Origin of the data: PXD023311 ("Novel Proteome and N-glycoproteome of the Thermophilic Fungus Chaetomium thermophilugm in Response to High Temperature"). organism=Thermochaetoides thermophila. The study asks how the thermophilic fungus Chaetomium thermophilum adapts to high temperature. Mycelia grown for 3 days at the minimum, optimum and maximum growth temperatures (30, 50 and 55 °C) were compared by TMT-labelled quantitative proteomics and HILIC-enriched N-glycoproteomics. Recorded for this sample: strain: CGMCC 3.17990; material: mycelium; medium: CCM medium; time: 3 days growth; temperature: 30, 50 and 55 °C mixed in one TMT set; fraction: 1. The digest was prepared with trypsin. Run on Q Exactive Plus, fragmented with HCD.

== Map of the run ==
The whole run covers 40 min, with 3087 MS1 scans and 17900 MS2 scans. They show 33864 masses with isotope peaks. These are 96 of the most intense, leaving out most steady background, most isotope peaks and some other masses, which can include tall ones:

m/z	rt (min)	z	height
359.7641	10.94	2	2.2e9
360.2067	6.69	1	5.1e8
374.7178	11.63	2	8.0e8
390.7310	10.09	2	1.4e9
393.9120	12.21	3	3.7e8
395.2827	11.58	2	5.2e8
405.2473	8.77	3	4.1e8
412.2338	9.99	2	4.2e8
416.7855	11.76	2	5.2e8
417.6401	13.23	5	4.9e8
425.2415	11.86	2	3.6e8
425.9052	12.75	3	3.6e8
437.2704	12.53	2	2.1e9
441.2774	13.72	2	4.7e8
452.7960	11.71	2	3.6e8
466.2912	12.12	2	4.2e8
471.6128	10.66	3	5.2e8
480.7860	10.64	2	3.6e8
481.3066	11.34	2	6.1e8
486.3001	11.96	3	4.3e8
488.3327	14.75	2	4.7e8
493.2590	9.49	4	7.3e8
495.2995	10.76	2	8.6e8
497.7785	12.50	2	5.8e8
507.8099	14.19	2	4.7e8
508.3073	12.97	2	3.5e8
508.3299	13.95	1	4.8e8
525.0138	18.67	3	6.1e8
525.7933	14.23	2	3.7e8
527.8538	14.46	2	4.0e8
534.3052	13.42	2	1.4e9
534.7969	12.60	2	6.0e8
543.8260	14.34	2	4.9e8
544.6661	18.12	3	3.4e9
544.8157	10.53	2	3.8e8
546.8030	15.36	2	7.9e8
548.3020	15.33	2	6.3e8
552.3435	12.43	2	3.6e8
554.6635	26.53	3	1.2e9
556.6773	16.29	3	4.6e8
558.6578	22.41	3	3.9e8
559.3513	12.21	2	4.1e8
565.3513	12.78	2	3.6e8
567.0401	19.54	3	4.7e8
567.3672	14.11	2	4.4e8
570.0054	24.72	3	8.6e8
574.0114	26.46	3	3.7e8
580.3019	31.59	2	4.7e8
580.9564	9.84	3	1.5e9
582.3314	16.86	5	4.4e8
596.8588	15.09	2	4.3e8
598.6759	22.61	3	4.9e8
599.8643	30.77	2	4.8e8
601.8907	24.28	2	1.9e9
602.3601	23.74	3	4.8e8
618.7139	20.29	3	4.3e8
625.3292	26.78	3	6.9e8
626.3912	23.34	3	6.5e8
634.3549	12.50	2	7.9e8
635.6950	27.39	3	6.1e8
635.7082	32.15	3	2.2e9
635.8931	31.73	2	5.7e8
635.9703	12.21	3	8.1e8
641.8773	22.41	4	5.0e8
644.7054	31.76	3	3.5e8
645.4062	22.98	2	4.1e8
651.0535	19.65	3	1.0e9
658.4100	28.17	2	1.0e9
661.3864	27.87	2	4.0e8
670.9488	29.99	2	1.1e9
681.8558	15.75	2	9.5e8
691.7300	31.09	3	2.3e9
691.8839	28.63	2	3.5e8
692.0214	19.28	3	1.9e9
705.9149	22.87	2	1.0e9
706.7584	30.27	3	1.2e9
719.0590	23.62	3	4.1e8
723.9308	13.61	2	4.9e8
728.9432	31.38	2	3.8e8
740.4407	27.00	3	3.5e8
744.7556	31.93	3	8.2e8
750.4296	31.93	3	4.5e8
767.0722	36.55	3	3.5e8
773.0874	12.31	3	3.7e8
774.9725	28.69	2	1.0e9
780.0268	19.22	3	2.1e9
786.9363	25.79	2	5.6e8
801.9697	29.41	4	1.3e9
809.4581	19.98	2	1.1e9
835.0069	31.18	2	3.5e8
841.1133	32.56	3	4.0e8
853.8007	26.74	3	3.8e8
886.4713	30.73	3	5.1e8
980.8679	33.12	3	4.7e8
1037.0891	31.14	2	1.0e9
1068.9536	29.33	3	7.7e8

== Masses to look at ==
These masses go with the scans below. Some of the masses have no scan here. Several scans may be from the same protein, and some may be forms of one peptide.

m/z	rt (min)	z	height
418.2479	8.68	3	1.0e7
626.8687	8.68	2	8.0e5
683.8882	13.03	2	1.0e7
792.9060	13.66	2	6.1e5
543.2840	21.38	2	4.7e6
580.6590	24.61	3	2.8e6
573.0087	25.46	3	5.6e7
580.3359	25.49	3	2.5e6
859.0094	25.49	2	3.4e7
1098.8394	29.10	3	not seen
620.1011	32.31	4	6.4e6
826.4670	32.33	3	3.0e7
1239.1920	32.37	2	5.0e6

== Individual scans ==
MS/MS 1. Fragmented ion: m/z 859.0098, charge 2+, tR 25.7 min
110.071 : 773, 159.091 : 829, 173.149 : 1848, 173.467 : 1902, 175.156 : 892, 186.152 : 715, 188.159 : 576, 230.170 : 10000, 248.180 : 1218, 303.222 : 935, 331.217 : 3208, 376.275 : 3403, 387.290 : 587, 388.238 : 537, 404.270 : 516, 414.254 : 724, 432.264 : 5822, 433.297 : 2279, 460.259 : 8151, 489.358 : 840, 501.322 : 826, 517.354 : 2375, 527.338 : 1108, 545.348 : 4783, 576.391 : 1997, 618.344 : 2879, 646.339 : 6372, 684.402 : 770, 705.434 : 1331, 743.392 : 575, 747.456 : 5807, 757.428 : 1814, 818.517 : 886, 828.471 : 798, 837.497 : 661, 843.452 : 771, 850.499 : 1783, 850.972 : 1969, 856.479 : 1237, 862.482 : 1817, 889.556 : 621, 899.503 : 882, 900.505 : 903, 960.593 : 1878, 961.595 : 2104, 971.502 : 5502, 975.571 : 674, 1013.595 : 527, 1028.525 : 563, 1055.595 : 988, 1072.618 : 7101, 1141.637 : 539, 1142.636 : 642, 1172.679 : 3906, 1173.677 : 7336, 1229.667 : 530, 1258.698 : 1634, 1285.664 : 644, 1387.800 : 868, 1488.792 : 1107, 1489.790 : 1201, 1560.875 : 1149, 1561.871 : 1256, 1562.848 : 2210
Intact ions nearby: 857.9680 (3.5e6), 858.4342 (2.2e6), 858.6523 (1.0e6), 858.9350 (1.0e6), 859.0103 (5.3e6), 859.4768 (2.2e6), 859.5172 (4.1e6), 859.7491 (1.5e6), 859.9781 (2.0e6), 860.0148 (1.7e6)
Fragment matches:
m/z 230.170: tag ion
m/z 303.222: a1
m/z 331.217: b1
m/z 376.275: y1
m/z 404.270: a2
m/z 414.254: b2-18
m/z 432.264: b2
m/z 489.358: y2
m/z 517.354: a3
m/z 527.338: b3-18
m/z 545.348: b3
m/z 576.391: y3
m/z 705.434: y4
m/z 757.428: b5
m/z 818.517: y5
m/z 828.471: b6
m/z 850.499: prec-17^2+
m/z 889.556: y6
m/z 899.503: b7
m/z 900.505: b7 13C
m/z 960.593: y7
m/z 961.595: y7 13C
m/z 1141.637: b9
m/z 1142.636: b9 13C
m/z 1172.679: y9
ID: [TMT6plex]-TTIPDAAIESIK[TMT6plex]
Estimated probability: 99%
From: Isocitrate dehydrogenase [NAD] subunit 2, mitochondrial (CTHT_0033640, G0S5U4, Chaetomium thermophilum)

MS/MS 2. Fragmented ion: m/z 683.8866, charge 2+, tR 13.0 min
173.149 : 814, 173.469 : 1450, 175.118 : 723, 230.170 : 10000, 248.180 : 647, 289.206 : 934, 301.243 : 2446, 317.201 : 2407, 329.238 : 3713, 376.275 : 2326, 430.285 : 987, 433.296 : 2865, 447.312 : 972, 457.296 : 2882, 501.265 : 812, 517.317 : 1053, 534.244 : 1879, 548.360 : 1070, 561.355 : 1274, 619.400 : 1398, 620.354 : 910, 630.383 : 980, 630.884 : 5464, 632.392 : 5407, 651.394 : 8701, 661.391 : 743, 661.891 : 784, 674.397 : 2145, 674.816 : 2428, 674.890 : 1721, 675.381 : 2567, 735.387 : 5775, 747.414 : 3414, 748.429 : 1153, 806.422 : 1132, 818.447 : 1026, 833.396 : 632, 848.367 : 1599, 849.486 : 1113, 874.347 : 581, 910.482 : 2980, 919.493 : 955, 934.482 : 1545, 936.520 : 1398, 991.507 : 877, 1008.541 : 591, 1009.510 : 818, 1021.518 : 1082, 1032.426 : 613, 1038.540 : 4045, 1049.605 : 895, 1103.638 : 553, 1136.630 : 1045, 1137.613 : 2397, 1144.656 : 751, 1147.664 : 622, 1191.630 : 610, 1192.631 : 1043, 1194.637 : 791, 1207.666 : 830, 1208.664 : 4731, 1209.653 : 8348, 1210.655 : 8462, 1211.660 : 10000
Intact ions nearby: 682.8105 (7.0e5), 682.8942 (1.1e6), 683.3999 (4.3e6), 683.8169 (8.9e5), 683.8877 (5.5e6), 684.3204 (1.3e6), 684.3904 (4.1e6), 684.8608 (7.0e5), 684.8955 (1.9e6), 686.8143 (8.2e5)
Fragment matches:
m/z 230.170: tag ion
m/z 301.243: a1
m/z 329.238: b1
m/z 376.275: y1
m/z 433.296: y2
m/z 457.296: b2
m/z 561.355: y3
m/z 620.354: b3
m/z 632.392: y4
m/z 674.890: prec-18^2+
m/z 675.381: prec-17^2+
m/z 735.387: b4
m/z 747.414: y5
m/z 806.422: b5
m/z 910.482: y6
m/z 934.482: b6
m/z 991.507: b7
m/z 1021.518: y7-17
m/z 1038.540: y7
ID: [TMT6plex]-VQYDAQGK[TMT6plex]
Estimated probability: 99%
From: Large ribosomal subunit protein mL45 (CTHT_0011970, G0S113, Chaetomium thermophilum)

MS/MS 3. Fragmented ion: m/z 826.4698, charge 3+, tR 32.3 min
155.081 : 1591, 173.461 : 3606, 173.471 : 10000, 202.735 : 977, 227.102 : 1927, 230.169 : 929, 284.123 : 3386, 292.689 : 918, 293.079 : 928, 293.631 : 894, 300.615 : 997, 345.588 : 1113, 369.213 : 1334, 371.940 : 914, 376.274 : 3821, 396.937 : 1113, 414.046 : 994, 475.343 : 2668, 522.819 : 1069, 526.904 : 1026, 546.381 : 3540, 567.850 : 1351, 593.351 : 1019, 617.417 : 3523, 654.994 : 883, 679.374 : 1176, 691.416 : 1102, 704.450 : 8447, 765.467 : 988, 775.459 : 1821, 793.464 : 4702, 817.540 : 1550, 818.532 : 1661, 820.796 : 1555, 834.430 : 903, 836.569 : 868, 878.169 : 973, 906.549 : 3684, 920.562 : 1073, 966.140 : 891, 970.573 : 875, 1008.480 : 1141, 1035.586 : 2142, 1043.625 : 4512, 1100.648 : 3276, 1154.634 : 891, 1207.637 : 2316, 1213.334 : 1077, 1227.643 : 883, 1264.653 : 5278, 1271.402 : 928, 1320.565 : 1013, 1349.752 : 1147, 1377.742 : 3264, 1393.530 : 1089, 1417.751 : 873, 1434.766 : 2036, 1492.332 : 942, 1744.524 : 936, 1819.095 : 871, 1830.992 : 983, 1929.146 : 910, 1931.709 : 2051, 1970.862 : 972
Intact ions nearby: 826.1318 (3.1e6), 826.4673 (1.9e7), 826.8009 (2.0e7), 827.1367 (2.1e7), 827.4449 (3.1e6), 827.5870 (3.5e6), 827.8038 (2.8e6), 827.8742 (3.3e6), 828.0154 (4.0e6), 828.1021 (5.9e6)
Fragment matches:
m/z 155.081: GP internal
m/z 227.102: PE internal
m/z 230.169: tag ion
m/z 284.123: GPE internal
m/z 376.274: y1
m/z 475.343: y2
m/z 546.381: y3
m/z 593.351: b3
m/z 617.417: y4
m/z 704.450: y5
m/z 765.467: a5
m/z 775.459: b5-18
m/z 793.464: b5
m/z 817.540: y6
m/z 820.796: prec-17^3+
m/z 906.549: b6
m/z 1035.586: b7
m/z 1043.625: y8
m/z 1100.648: y9
m/z 1207.637: b9
m/z 1264.653: b10
m/z 1349.752: a11
m/z 1377.742: b11
m/z 1434.766: b12
ID: [TMT6plex]-YTVSLIEGDGIGPEISAAVK[TMT6plex]
Estimated probability: 99%
From: Isocitrate dehydrogenase [NAD] subunit 2, mitochondrial (CTHT_0033640, G0S5U4, Chaetomium thermophilum)

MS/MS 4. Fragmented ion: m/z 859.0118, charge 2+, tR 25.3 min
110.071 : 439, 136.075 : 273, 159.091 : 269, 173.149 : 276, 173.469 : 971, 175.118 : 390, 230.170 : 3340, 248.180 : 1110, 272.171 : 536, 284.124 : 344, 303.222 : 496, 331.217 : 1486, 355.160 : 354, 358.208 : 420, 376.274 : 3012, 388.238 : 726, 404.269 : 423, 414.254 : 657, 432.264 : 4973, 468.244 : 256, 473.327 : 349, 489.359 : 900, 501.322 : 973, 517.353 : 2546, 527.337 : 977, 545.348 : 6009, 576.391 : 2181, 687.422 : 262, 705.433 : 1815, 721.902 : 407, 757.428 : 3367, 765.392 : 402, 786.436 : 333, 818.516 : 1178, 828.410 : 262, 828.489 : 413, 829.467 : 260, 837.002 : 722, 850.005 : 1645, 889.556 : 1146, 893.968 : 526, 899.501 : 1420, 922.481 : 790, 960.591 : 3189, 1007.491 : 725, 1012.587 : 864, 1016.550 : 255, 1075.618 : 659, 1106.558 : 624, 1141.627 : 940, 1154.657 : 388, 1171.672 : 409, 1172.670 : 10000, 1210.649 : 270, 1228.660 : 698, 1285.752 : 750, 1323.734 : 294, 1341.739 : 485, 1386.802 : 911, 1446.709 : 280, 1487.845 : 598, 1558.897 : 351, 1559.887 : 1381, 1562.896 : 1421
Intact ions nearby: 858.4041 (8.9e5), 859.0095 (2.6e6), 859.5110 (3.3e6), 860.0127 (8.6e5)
Same precursor as scan 1 and at about the same time. Recurring here: scan 1's y1, y2, y3, y4, y5, y6, y7 and y9.
Fragment matches:
m/z 230.170: tag ion
m/z 284.124: PDA internal
m/z 303.222: a1
m/z 331.217: b1
m/z 355.160: PDAA internal
m/z 376.274: y1
m/z 404.269: a2
m/z 414.254: b2-18
m/z 432.264: b2
m/z 468.244: PDAAI internal
m/z 489.359: y2
m/z 517.353: a3
m/z 527.337: b3-18
m/z 545.348: b3
m/z 576.391: y3
m/z 687.422: y4-18
m/z 705.433: y4
m/z 757.428: b5
m/z 818.516: y5
m/z 850.005: prec-18^2+
m/z 889.556: y6
m/z 899.501: b7
m/z 960.591: y7
m/z 1012.587: b8
m/z 1075.618: y8
m/z 1141.627: b9
m/z 1154.657: y9-18
m/z 1172.670: y9
m/z 1210.649: b10-18
m/z 1228.660: b10
m/z 1285.752: y10
m/z 1323.734: b11-18
m/z 1341.739: b11
m/z 1386.802: y11
ID: [TMT6plex]-TTIPDAAIESIK[TMT6plex]
Estimated probability: 99%
From: Isocitrate dehydrogenase [NAD] subunit 2, mitochondrial (CTHT_0033640, G0S5U4, Chaetomium thermophilum)

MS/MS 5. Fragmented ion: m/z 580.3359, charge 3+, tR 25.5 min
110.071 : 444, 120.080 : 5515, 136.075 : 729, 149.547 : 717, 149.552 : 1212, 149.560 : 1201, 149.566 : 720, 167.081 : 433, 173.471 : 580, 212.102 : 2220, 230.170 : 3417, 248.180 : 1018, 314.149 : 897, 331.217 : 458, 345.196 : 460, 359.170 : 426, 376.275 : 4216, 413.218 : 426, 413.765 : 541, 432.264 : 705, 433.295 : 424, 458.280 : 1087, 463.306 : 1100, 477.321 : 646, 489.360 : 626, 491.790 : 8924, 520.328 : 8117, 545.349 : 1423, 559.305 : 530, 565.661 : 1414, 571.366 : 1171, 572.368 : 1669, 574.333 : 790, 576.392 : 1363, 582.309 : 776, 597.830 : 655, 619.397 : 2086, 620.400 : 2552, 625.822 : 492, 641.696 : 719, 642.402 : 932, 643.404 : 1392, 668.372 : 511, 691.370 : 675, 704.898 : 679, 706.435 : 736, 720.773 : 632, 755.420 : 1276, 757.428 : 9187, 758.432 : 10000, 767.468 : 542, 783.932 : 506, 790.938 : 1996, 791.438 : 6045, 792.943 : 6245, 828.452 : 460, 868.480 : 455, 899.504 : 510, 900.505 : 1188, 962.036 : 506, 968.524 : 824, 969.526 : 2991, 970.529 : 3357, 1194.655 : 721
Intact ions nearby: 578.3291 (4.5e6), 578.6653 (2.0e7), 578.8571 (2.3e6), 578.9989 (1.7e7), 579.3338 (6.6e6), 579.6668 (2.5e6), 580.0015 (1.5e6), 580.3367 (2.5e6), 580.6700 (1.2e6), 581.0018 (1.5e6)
Against scan 4, this peptide measures about 21.98 Da heavier. Shared peaks include scan 4's b1, b2, b3, b5, b7, y1, y2 and y3. Moved by the same mass: scan 4's y9 to 1194.655.
Fragment matches:
m/z 230.170: tag ion
m/z 331.217: b1
m/z 376.275: y1
m/z 432.264: b2
m/z 489.360: y2
m/z 491.790: y7^2+
m/z 545.349: b3
m/z 574.333: prec-18^3+
m/z 576.392: y3
m/z 597.830: y9^2+
m/z 642.402: b4
m/z 704.898: y11^2+
m/z 757.428: b5
m/z 899.504: b7
m/z 1194.655: y9
ID: [TMT6plex]-TTIPDAAIESIK[TMT6plex] and a sodium ion in place of a proton (+21.982 Da), position not fixed by the fragments
Estimated probability: 90%
From: Isocitrate dehydrogenase [NAD] subunit 2, mitochondrial (CTHT_0033640, G0S5U4, Chaetomium thermophilum)

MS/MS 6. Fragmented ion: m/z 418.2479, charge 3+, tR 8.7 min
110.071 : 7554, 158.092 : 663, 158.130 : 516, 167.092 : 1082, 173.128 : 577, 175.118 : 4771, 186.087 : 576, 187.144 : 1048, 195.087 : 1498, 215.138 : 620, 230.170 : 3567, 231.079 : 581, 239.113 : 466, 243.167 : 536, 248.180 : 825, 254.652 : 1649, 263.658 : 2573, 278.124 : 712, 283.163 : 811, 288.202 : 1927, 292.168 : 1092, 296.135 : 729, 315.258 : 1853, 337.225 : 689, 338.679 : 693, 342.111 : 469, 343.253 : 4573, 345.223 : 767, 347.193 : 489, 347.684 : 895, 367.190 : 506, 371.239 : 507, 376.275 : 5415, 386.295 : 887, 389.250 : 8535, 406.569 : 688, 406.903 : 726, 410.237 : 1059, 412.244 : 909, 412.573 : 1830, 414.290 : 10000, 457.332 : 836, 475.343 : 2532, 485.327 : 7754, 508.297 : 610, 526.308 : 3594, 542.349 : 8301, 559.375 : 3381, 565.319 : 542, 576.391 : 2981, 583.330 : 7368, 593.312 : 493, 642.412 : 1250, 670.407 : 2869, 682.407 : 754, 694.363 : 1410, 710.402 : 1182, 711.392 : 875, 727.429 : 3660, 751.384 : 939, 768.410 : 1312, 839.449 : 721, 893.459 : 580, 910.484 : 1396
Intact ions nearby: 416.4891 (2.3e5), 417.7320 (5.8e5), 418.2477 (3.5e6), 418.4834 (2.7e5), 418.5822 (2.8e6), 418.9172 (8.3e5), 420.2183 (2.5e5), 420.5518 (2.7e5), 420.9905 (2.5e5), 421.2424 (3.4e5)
Fragment matches:
m/z 110.071: immonium H
m/z 158.092: y1-17
m/z 167.092: GH-28 internal
m/z 175.118: y1
m/z 186.087: GQ internal
m/z 187.144: TI-28 internal
m/z 195.087: GH internal
m/z 215.138: TI internal
m/z 230.170: tag ion
m/z 239.113: HT internal
m/z 254.652: y4-18^2+
m/z 263.658: y4^2+
m/z 278.124: GHT-18 internal
m/z 283.163: y5-18^2+
m/z 288.202: y2
m/z 292.168: y5^2+
m/z 296.135: GHT internal
m/z 315.258: a1
m/z 343.253: b1
m/z 347.193: y6-18^2+
m/z 347.684: y6-17^2+
m/z 371.239: y3-18
m/z 386.295: a2
m/z 389.250: y3
m/z 412.244: prec-18^3+
m/z 412.573: prec-17^3+
m/z 414.290: b2
m/z 457.332: a3
m/z 485.327: b3
m/z 508.297: y4-18
m/z 526.308: y4
m/z 542.349: b4
m/z 565.319: y5-18
m/z 583.330: y5
m/z 642.412: a5
m/z 670.407: b5
m/z 694.363: y6-17
m/z 710.402: b6-17
m/z 711.392: y6
m/z 727.429: b6
m/z 751.384: y7-17
m/z 768.410: y7
m/z 839.449: y8
m/z 893.459: y9-17
m/z 910.484: y9
ID: [TMT6plex]-IAAGQGHTIR
Estimated probability: 99%
From: Phospholipid:diacylglycerol acyltransferase-like protein (CTHT_0048370, G0SAZ8, Chaetomium thermophilum)

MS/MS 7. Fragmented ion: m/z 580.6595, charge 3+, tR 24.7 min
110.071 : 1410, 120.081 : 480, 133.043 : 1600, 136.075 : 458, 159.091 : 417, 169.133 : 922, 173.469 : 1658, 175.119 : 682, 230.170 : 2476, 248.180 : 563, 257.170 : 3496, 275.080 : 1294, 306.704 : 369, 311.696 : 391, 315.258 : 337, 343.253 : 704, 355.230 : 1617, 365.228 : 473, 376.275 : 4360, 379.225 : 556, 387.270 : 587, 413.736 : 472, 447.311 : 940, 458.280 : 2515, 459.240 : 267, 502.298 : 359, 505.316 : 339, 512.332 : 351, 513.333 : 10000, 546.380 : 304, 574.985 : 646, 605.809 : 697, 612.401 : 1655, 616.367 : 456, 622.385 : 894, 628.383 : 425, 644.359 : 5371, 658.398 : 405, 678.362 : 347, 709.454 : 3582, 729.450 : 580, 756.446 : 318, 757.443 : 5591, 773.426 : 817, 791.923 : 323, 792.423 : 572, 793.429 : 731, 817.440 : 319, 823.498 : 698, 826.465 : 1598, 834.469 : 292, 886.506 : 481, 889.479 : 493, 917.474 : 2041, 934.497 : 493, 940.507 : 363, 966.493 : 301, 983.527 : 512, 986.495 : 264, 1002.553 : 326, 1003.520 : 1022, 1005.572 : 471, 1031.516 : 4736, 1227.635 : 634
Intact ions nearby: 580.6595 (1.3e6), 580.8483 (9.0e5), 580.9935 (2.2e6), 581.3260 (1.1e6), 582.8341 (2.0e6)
Fragment matches: none
ID: no confident match

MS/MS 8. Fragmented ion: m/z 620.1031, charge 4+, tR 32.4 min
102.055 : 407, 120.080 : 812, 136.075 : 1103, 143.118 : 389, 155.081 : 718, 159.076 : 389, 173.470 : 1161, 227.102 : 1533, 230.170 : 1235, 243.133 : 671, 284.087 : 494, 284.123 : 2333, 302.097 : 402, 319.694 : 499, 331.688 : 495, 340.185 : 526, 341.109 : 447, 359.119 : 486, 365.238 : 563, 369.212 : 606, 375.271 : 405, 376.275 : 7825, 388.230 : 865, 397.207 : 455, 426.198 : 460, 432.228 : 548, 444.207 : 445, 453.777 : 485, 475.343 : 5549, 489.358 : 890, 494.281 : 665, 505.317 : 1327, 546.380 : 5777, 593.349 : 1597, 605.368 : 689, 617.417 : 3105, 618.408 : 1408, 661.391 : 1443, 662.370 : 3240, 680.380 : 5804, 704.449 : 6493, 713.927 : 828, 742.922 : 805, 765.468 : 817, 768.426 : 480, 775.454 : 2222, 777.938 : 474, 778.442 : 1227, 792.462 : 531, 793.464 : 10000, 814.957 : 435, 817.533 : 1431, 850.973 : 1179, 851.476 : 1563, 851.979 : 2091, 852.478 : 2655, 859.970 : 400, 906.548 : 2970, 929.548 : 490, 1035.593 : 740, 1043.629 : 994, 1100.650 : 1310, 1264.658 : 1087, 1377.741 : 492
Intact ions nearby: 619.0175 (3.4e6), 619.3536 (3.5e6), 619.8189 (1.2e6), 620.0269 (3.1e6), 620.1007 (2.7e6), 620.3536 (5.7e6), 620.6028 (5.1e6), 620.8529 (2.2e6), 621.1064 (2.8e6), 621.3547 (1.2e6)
Same neutral mass as scan 3, in a different charge state and at about the same time. Recurring here: scan 3's y1, y2, y3, y4, y5, y6, y8 and y9.
Fragment matches:
m/z 102.055: immonium E
m/z 136.075: immonium Y
m/z 155.081: GP internal
m/z 159.076: SA internal
m/z 227.102: PE internal
m/z 230.170: tag ion
m/z 243.133: IE internal
m/z 284.087: EGD-18 internal
m/z 284.123: GPE internal
m/z 302.097: EGD internal
m/z 340.185: PEI internal
m/z 359.119: EGDG internal
m/z 365.238: a1
m/z 376.275: y1
m/z 397.207: IGPE internal
m/z 475.343: y2
m/z 494.281: b2
m/z 546.380: y3
m/z 593.349: b3
m/z 617.417: y4
m/z 662.370: b4-18
m/z 680.380: b4
m/z 704.449: y5
m/z 765.468: a5
m/z 775.454: b5-18
m/z 793.464: b5
m/z 817.533: y6
m/z 906.548: b6
m/z 929.548: y7-17
m/z 1035.593: b7
m/z 1043.629: y8
m/z 1100.650: y9
m/z 1264.658: b10
m/z 1377.741: b11
ID: [TMT6plex]-YTVSLIEGDGIGPEISAAVK[TMT6plex]
Estimated probability: 99%
From: Isocitrate dehydrogenase [NAD] subunit 2, mitochondrial (CTHT_0033640, G0S5U4, Chaetomium thermophilum)

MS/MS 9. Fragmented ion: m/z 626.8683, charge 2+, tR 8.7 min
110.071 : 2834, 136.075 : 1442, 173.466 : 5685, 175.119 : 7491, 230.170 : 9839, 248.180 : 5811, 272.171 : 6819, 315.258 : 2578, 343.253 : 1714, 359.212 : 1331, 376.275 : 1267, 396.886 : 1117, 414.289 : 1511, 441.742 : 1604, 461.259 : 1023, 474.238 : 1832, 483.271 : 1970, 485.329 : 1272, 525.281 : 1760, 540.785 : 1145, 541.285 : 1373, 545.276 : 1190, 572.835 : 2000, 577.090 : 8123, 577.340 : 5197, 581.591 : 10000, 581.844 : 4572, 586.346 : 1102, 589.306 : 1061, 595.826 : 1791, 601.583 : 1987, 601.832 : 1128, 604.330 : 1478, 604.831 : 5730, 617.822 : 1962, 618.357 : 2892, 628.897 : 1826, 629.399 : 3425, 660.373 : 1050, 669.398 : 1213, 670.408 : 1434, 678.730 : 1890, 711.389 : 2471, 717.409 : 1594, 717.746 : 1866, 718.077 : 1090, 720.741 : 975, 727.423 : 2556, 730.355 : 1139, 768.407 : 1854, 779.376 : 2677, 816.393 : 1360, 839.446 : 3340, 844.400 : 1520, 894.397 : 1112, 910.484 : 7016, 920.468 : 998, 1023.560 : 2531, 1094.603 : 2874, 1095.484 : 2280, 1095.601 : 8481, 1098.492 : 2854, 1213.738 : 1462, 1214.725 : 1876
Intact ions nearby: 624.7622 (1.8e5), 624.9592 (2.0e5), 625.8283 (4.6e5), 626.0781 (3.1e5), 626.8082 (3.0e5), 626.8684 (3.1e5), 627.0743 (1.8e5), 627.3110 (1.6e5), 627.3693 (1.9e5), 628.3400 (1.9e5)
Same neutral mass as scan 6, in a different charge state and at about the same time. Shared peaks include scan 6's b3, b5, b6, y1, y6, y7, y8 and y9.
Fragment matches:
m/z 110.071: immonium H
m/z 175.119: y1
m/z 230.170: tag ion
m/z 315.258: a1
m/z 343.253: b1
m/z 414.289: b2
m/z 483.271: b8^2+
m/z 485.329: b3
m/z 618.357: prec-17^2+
m/z 670.408: b5
m/z 711.389: y6
m/z 727.423: b6
m/z 768.407: y7
m/z 839.446: y8
m/z 910.484: y9
ID: [TMT6plex]-IAAGQGHTIR
Estimated probability: 99%
From: Phospholipid:diacylglycerol acyltransferase-like protein (CTHT_0048370, G0SAZ8, Chaetomium thermophilum)

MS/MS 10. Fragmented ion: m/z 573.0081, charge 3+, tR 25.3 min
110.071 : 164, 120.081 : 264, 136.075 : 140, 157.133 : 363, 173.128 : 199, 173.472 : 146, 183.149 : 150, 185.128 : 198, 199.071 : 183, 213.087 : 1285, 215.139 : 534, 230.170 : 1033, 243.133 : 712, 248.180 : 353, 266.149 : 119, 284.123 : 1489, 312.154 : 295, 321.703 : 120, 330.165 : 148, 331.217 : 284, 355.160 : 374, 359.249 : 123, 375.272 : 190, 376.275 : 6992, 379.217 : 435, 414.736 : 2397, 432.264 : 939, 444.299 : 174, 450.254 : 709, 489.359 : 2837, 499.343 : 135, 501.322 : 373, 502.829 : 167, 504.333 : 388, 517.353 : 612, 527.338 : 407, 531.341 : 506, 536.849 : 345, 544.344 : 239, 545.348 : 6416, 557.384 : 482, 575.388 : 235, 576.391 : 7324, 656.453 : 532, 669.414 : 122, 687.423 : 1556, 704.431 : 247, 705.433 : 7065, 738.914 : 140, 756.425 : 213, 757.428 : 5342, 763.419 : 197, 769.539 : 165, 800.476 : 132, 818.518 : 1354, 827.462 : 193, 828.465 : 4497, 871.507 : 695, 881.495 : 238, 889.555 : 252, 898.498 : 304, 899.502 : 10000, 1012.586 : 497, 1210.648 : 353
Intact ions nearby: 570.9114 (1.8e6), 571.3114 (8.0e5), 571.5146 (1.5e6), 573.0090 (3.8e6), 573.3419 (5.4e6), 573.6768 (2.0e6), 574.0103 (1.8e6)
Same neutral mass as scan 1, in a different charge state and at about the same time. The peaks in common include scan 1's b6, b7, y1, y2, y3, y4, y5 and y6.
Fragment matches:
m/z 157.133: AI-28 internal
m/z 185.128: AI internal
m/z 213.087: PD internal
m/z 215.139: TI internal
m/z 230.170: tag ion
m/z 243.133: IE internal
m/z 284.123: PDA internal
m/z 312.154: IES-18 internal
m/z 330.165: IES internal
m/z 331.217: b1
m/z 355.160: PDAA internal
m/z 359.249: y1-17
m/z 376.275: y1
m/z 432.264: b2
m/z 489.359: y2
m/z 517.353: a3
m/z 527.338: b3-18
m/z 545.348: b3
m/z 576.391: y3
m/z 687.423: y4-18
m/z 705.433: y4
m/z 757.428: b5
m/z 800.476: a6
m/z 818.518: y5
m/z 828.465: b6
m/z 871.507: a7
m/z 881.495: b7-18
m/z 889.555: y6
m/z 899.502: b7
m/z 1012.586: b8
m/z 1210.648: b10-18
ID: [TMT6plex]-TTIPDAAIESIK[TMT6plex]
Estimated probability: 99%
From: Isocitrate dehydrogenase [NAD] subunit 2, mitochondrial (CTHT_0033640, G0S5U4, Chaetomium thermophilum)

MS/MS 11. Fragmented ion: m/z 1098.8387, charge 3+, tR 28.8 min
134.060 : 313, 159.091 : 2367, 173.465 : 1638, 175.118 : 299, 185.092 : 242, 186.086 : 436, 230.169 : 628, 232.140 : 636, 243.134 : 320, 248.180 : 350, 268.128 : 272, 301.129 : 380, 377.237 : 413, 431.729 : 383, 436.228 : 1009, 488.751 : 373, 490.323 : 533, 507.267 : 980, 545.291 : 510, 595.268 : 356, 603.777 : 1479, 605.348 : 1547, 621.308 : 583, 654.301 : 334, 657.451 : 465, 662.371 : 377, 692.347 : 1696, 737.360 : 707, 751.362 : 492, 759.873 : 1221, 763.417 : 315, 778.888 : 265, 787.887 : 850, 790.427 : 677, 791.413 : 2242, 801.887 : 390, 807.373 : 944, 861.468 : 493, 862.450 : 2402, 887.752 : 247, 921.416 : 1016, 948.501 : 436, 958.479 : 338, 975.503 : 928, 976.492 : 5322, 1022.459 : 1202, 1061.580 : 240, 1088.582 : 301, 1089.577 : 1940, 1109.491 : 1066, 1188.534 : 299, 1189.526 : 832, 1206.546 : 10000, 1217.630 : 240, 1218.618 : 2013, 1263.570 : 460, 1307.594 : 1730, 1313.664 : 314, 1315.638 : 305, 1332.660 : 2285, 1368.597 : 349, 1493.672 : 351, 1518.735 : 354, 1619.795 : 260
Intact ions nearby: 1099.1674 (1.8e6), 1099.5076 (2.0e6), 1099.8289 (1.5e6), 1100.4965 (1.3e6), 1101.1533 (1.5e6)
Fragment matches: none
ID: unidentified

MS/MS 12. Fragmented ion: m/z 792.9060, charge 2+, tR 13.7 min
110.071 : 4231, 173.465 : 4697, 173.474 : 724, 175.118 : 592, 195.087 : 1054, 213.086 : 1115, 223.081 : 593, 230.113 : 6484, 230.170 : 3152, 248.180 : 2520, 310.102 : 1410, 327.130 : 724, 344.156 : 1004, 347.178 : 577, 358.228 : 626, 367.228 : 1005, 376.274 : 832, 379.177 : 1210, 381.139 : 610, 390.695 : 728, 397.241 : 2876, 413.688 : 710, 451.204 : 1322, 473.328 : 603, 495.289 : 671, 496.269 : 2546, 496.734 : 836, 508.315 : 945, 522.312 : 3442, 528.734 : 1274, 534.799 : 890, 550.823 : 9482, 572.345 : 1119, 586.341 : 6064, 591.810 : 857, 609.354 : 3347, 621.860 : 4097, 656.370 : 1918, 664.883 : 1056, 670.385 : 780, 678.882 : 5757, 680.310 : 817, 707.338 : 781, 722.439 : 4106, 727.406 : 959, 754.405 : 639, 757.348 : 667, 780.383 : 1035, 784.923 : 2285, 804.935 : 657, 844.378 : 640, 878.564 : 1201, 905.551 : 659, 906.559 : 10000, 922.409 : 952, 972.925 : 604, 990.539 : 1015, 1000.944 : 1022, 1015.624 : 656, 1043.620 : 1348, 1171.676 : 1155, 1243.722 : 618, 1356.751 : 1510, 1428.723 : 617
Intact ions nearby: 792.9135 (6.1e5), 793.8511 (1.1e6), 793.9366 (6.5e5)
Fragment matches: none
ID: none found

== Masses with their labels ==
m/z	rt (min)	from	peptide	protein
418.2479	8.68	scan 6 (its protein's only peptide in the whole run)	[TMT6plex]-IAAGQGHTIR	Phospholipid:diacylglycerol acyltransferase-like protein (G0SAZ8) (rests on one peptide)
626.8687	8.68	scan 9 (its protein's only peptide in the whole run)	[TMT6plex]-IAAGQGHTIR	Phospholipid:diacylglycerol acyltransferase-like protein (G0SAZ8) (rests on one peptide)
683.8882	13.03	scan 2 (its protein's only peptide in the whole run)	[TMT6plex]-VQYDAQGK[TMT6plex]	Large ribosomal subunit protein mL45 (G0S113) (rests on one peptide)
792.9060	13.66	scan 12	unlabelled	-
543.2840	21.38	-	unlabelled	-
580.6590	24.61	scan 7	unlabelled	-
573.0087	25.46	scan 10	[TMT6plex]-TTIPDAAIESIK[TMT6plex]	Isocitrate dehydrogenase [NAD] subunit 2, mitochondrial (G0S5U4)
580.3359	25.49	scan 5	[TMT6plex]-TTIPDAAIESIK[TMT6plex] + a sodium ion in place of a proton (+21.982 Da) (site open)	Isocitrate dehydrogenase [NAD] subunit 2, mitochondrial (G0S5U4)
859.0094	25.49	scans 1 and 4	[TMT6plex]-TTIPDAAIESIK[TMT6plex]	Isocitrate dehydrogenase [NAD] subunit 2, mitochondrial (G0S5U4)
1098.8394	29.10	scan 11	unlabelled	-
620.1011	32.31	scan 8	[TMT6plex]-YTVSLIEGDGIGPEISAAVK[TMT6plex]	Isocitrate dehydrogenase [NAD] subunit 2, mitochondrial (G0S5U4)
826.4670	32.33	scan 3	[TMT6plex]-YTVSLIEGDGIGPEISAAVK[TMT6plex]	Isocitrate dehydrogenase [NAD] subunit 2, mitochondrial (G0S5U4)
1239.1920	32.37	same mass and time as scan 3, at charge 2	[TMT6plex]-YTVSLIEGDGIGPEISAAVK[TMT6plex]	Isocitrate dehydrogenase [NAD] subunit 2, mitochondrial (G0S5U4)

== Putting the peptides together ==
- Scans 1, 3, 4, 5, 8 and 10: 2 peptides of Isocitrate dehydrogenase [NAD] subunit 2, mitochondrial (CTHT_0033640, G0S5U4, Chaetomium thermophilum). These scans cover residues 52-71 and 97-108 of its 382 residues.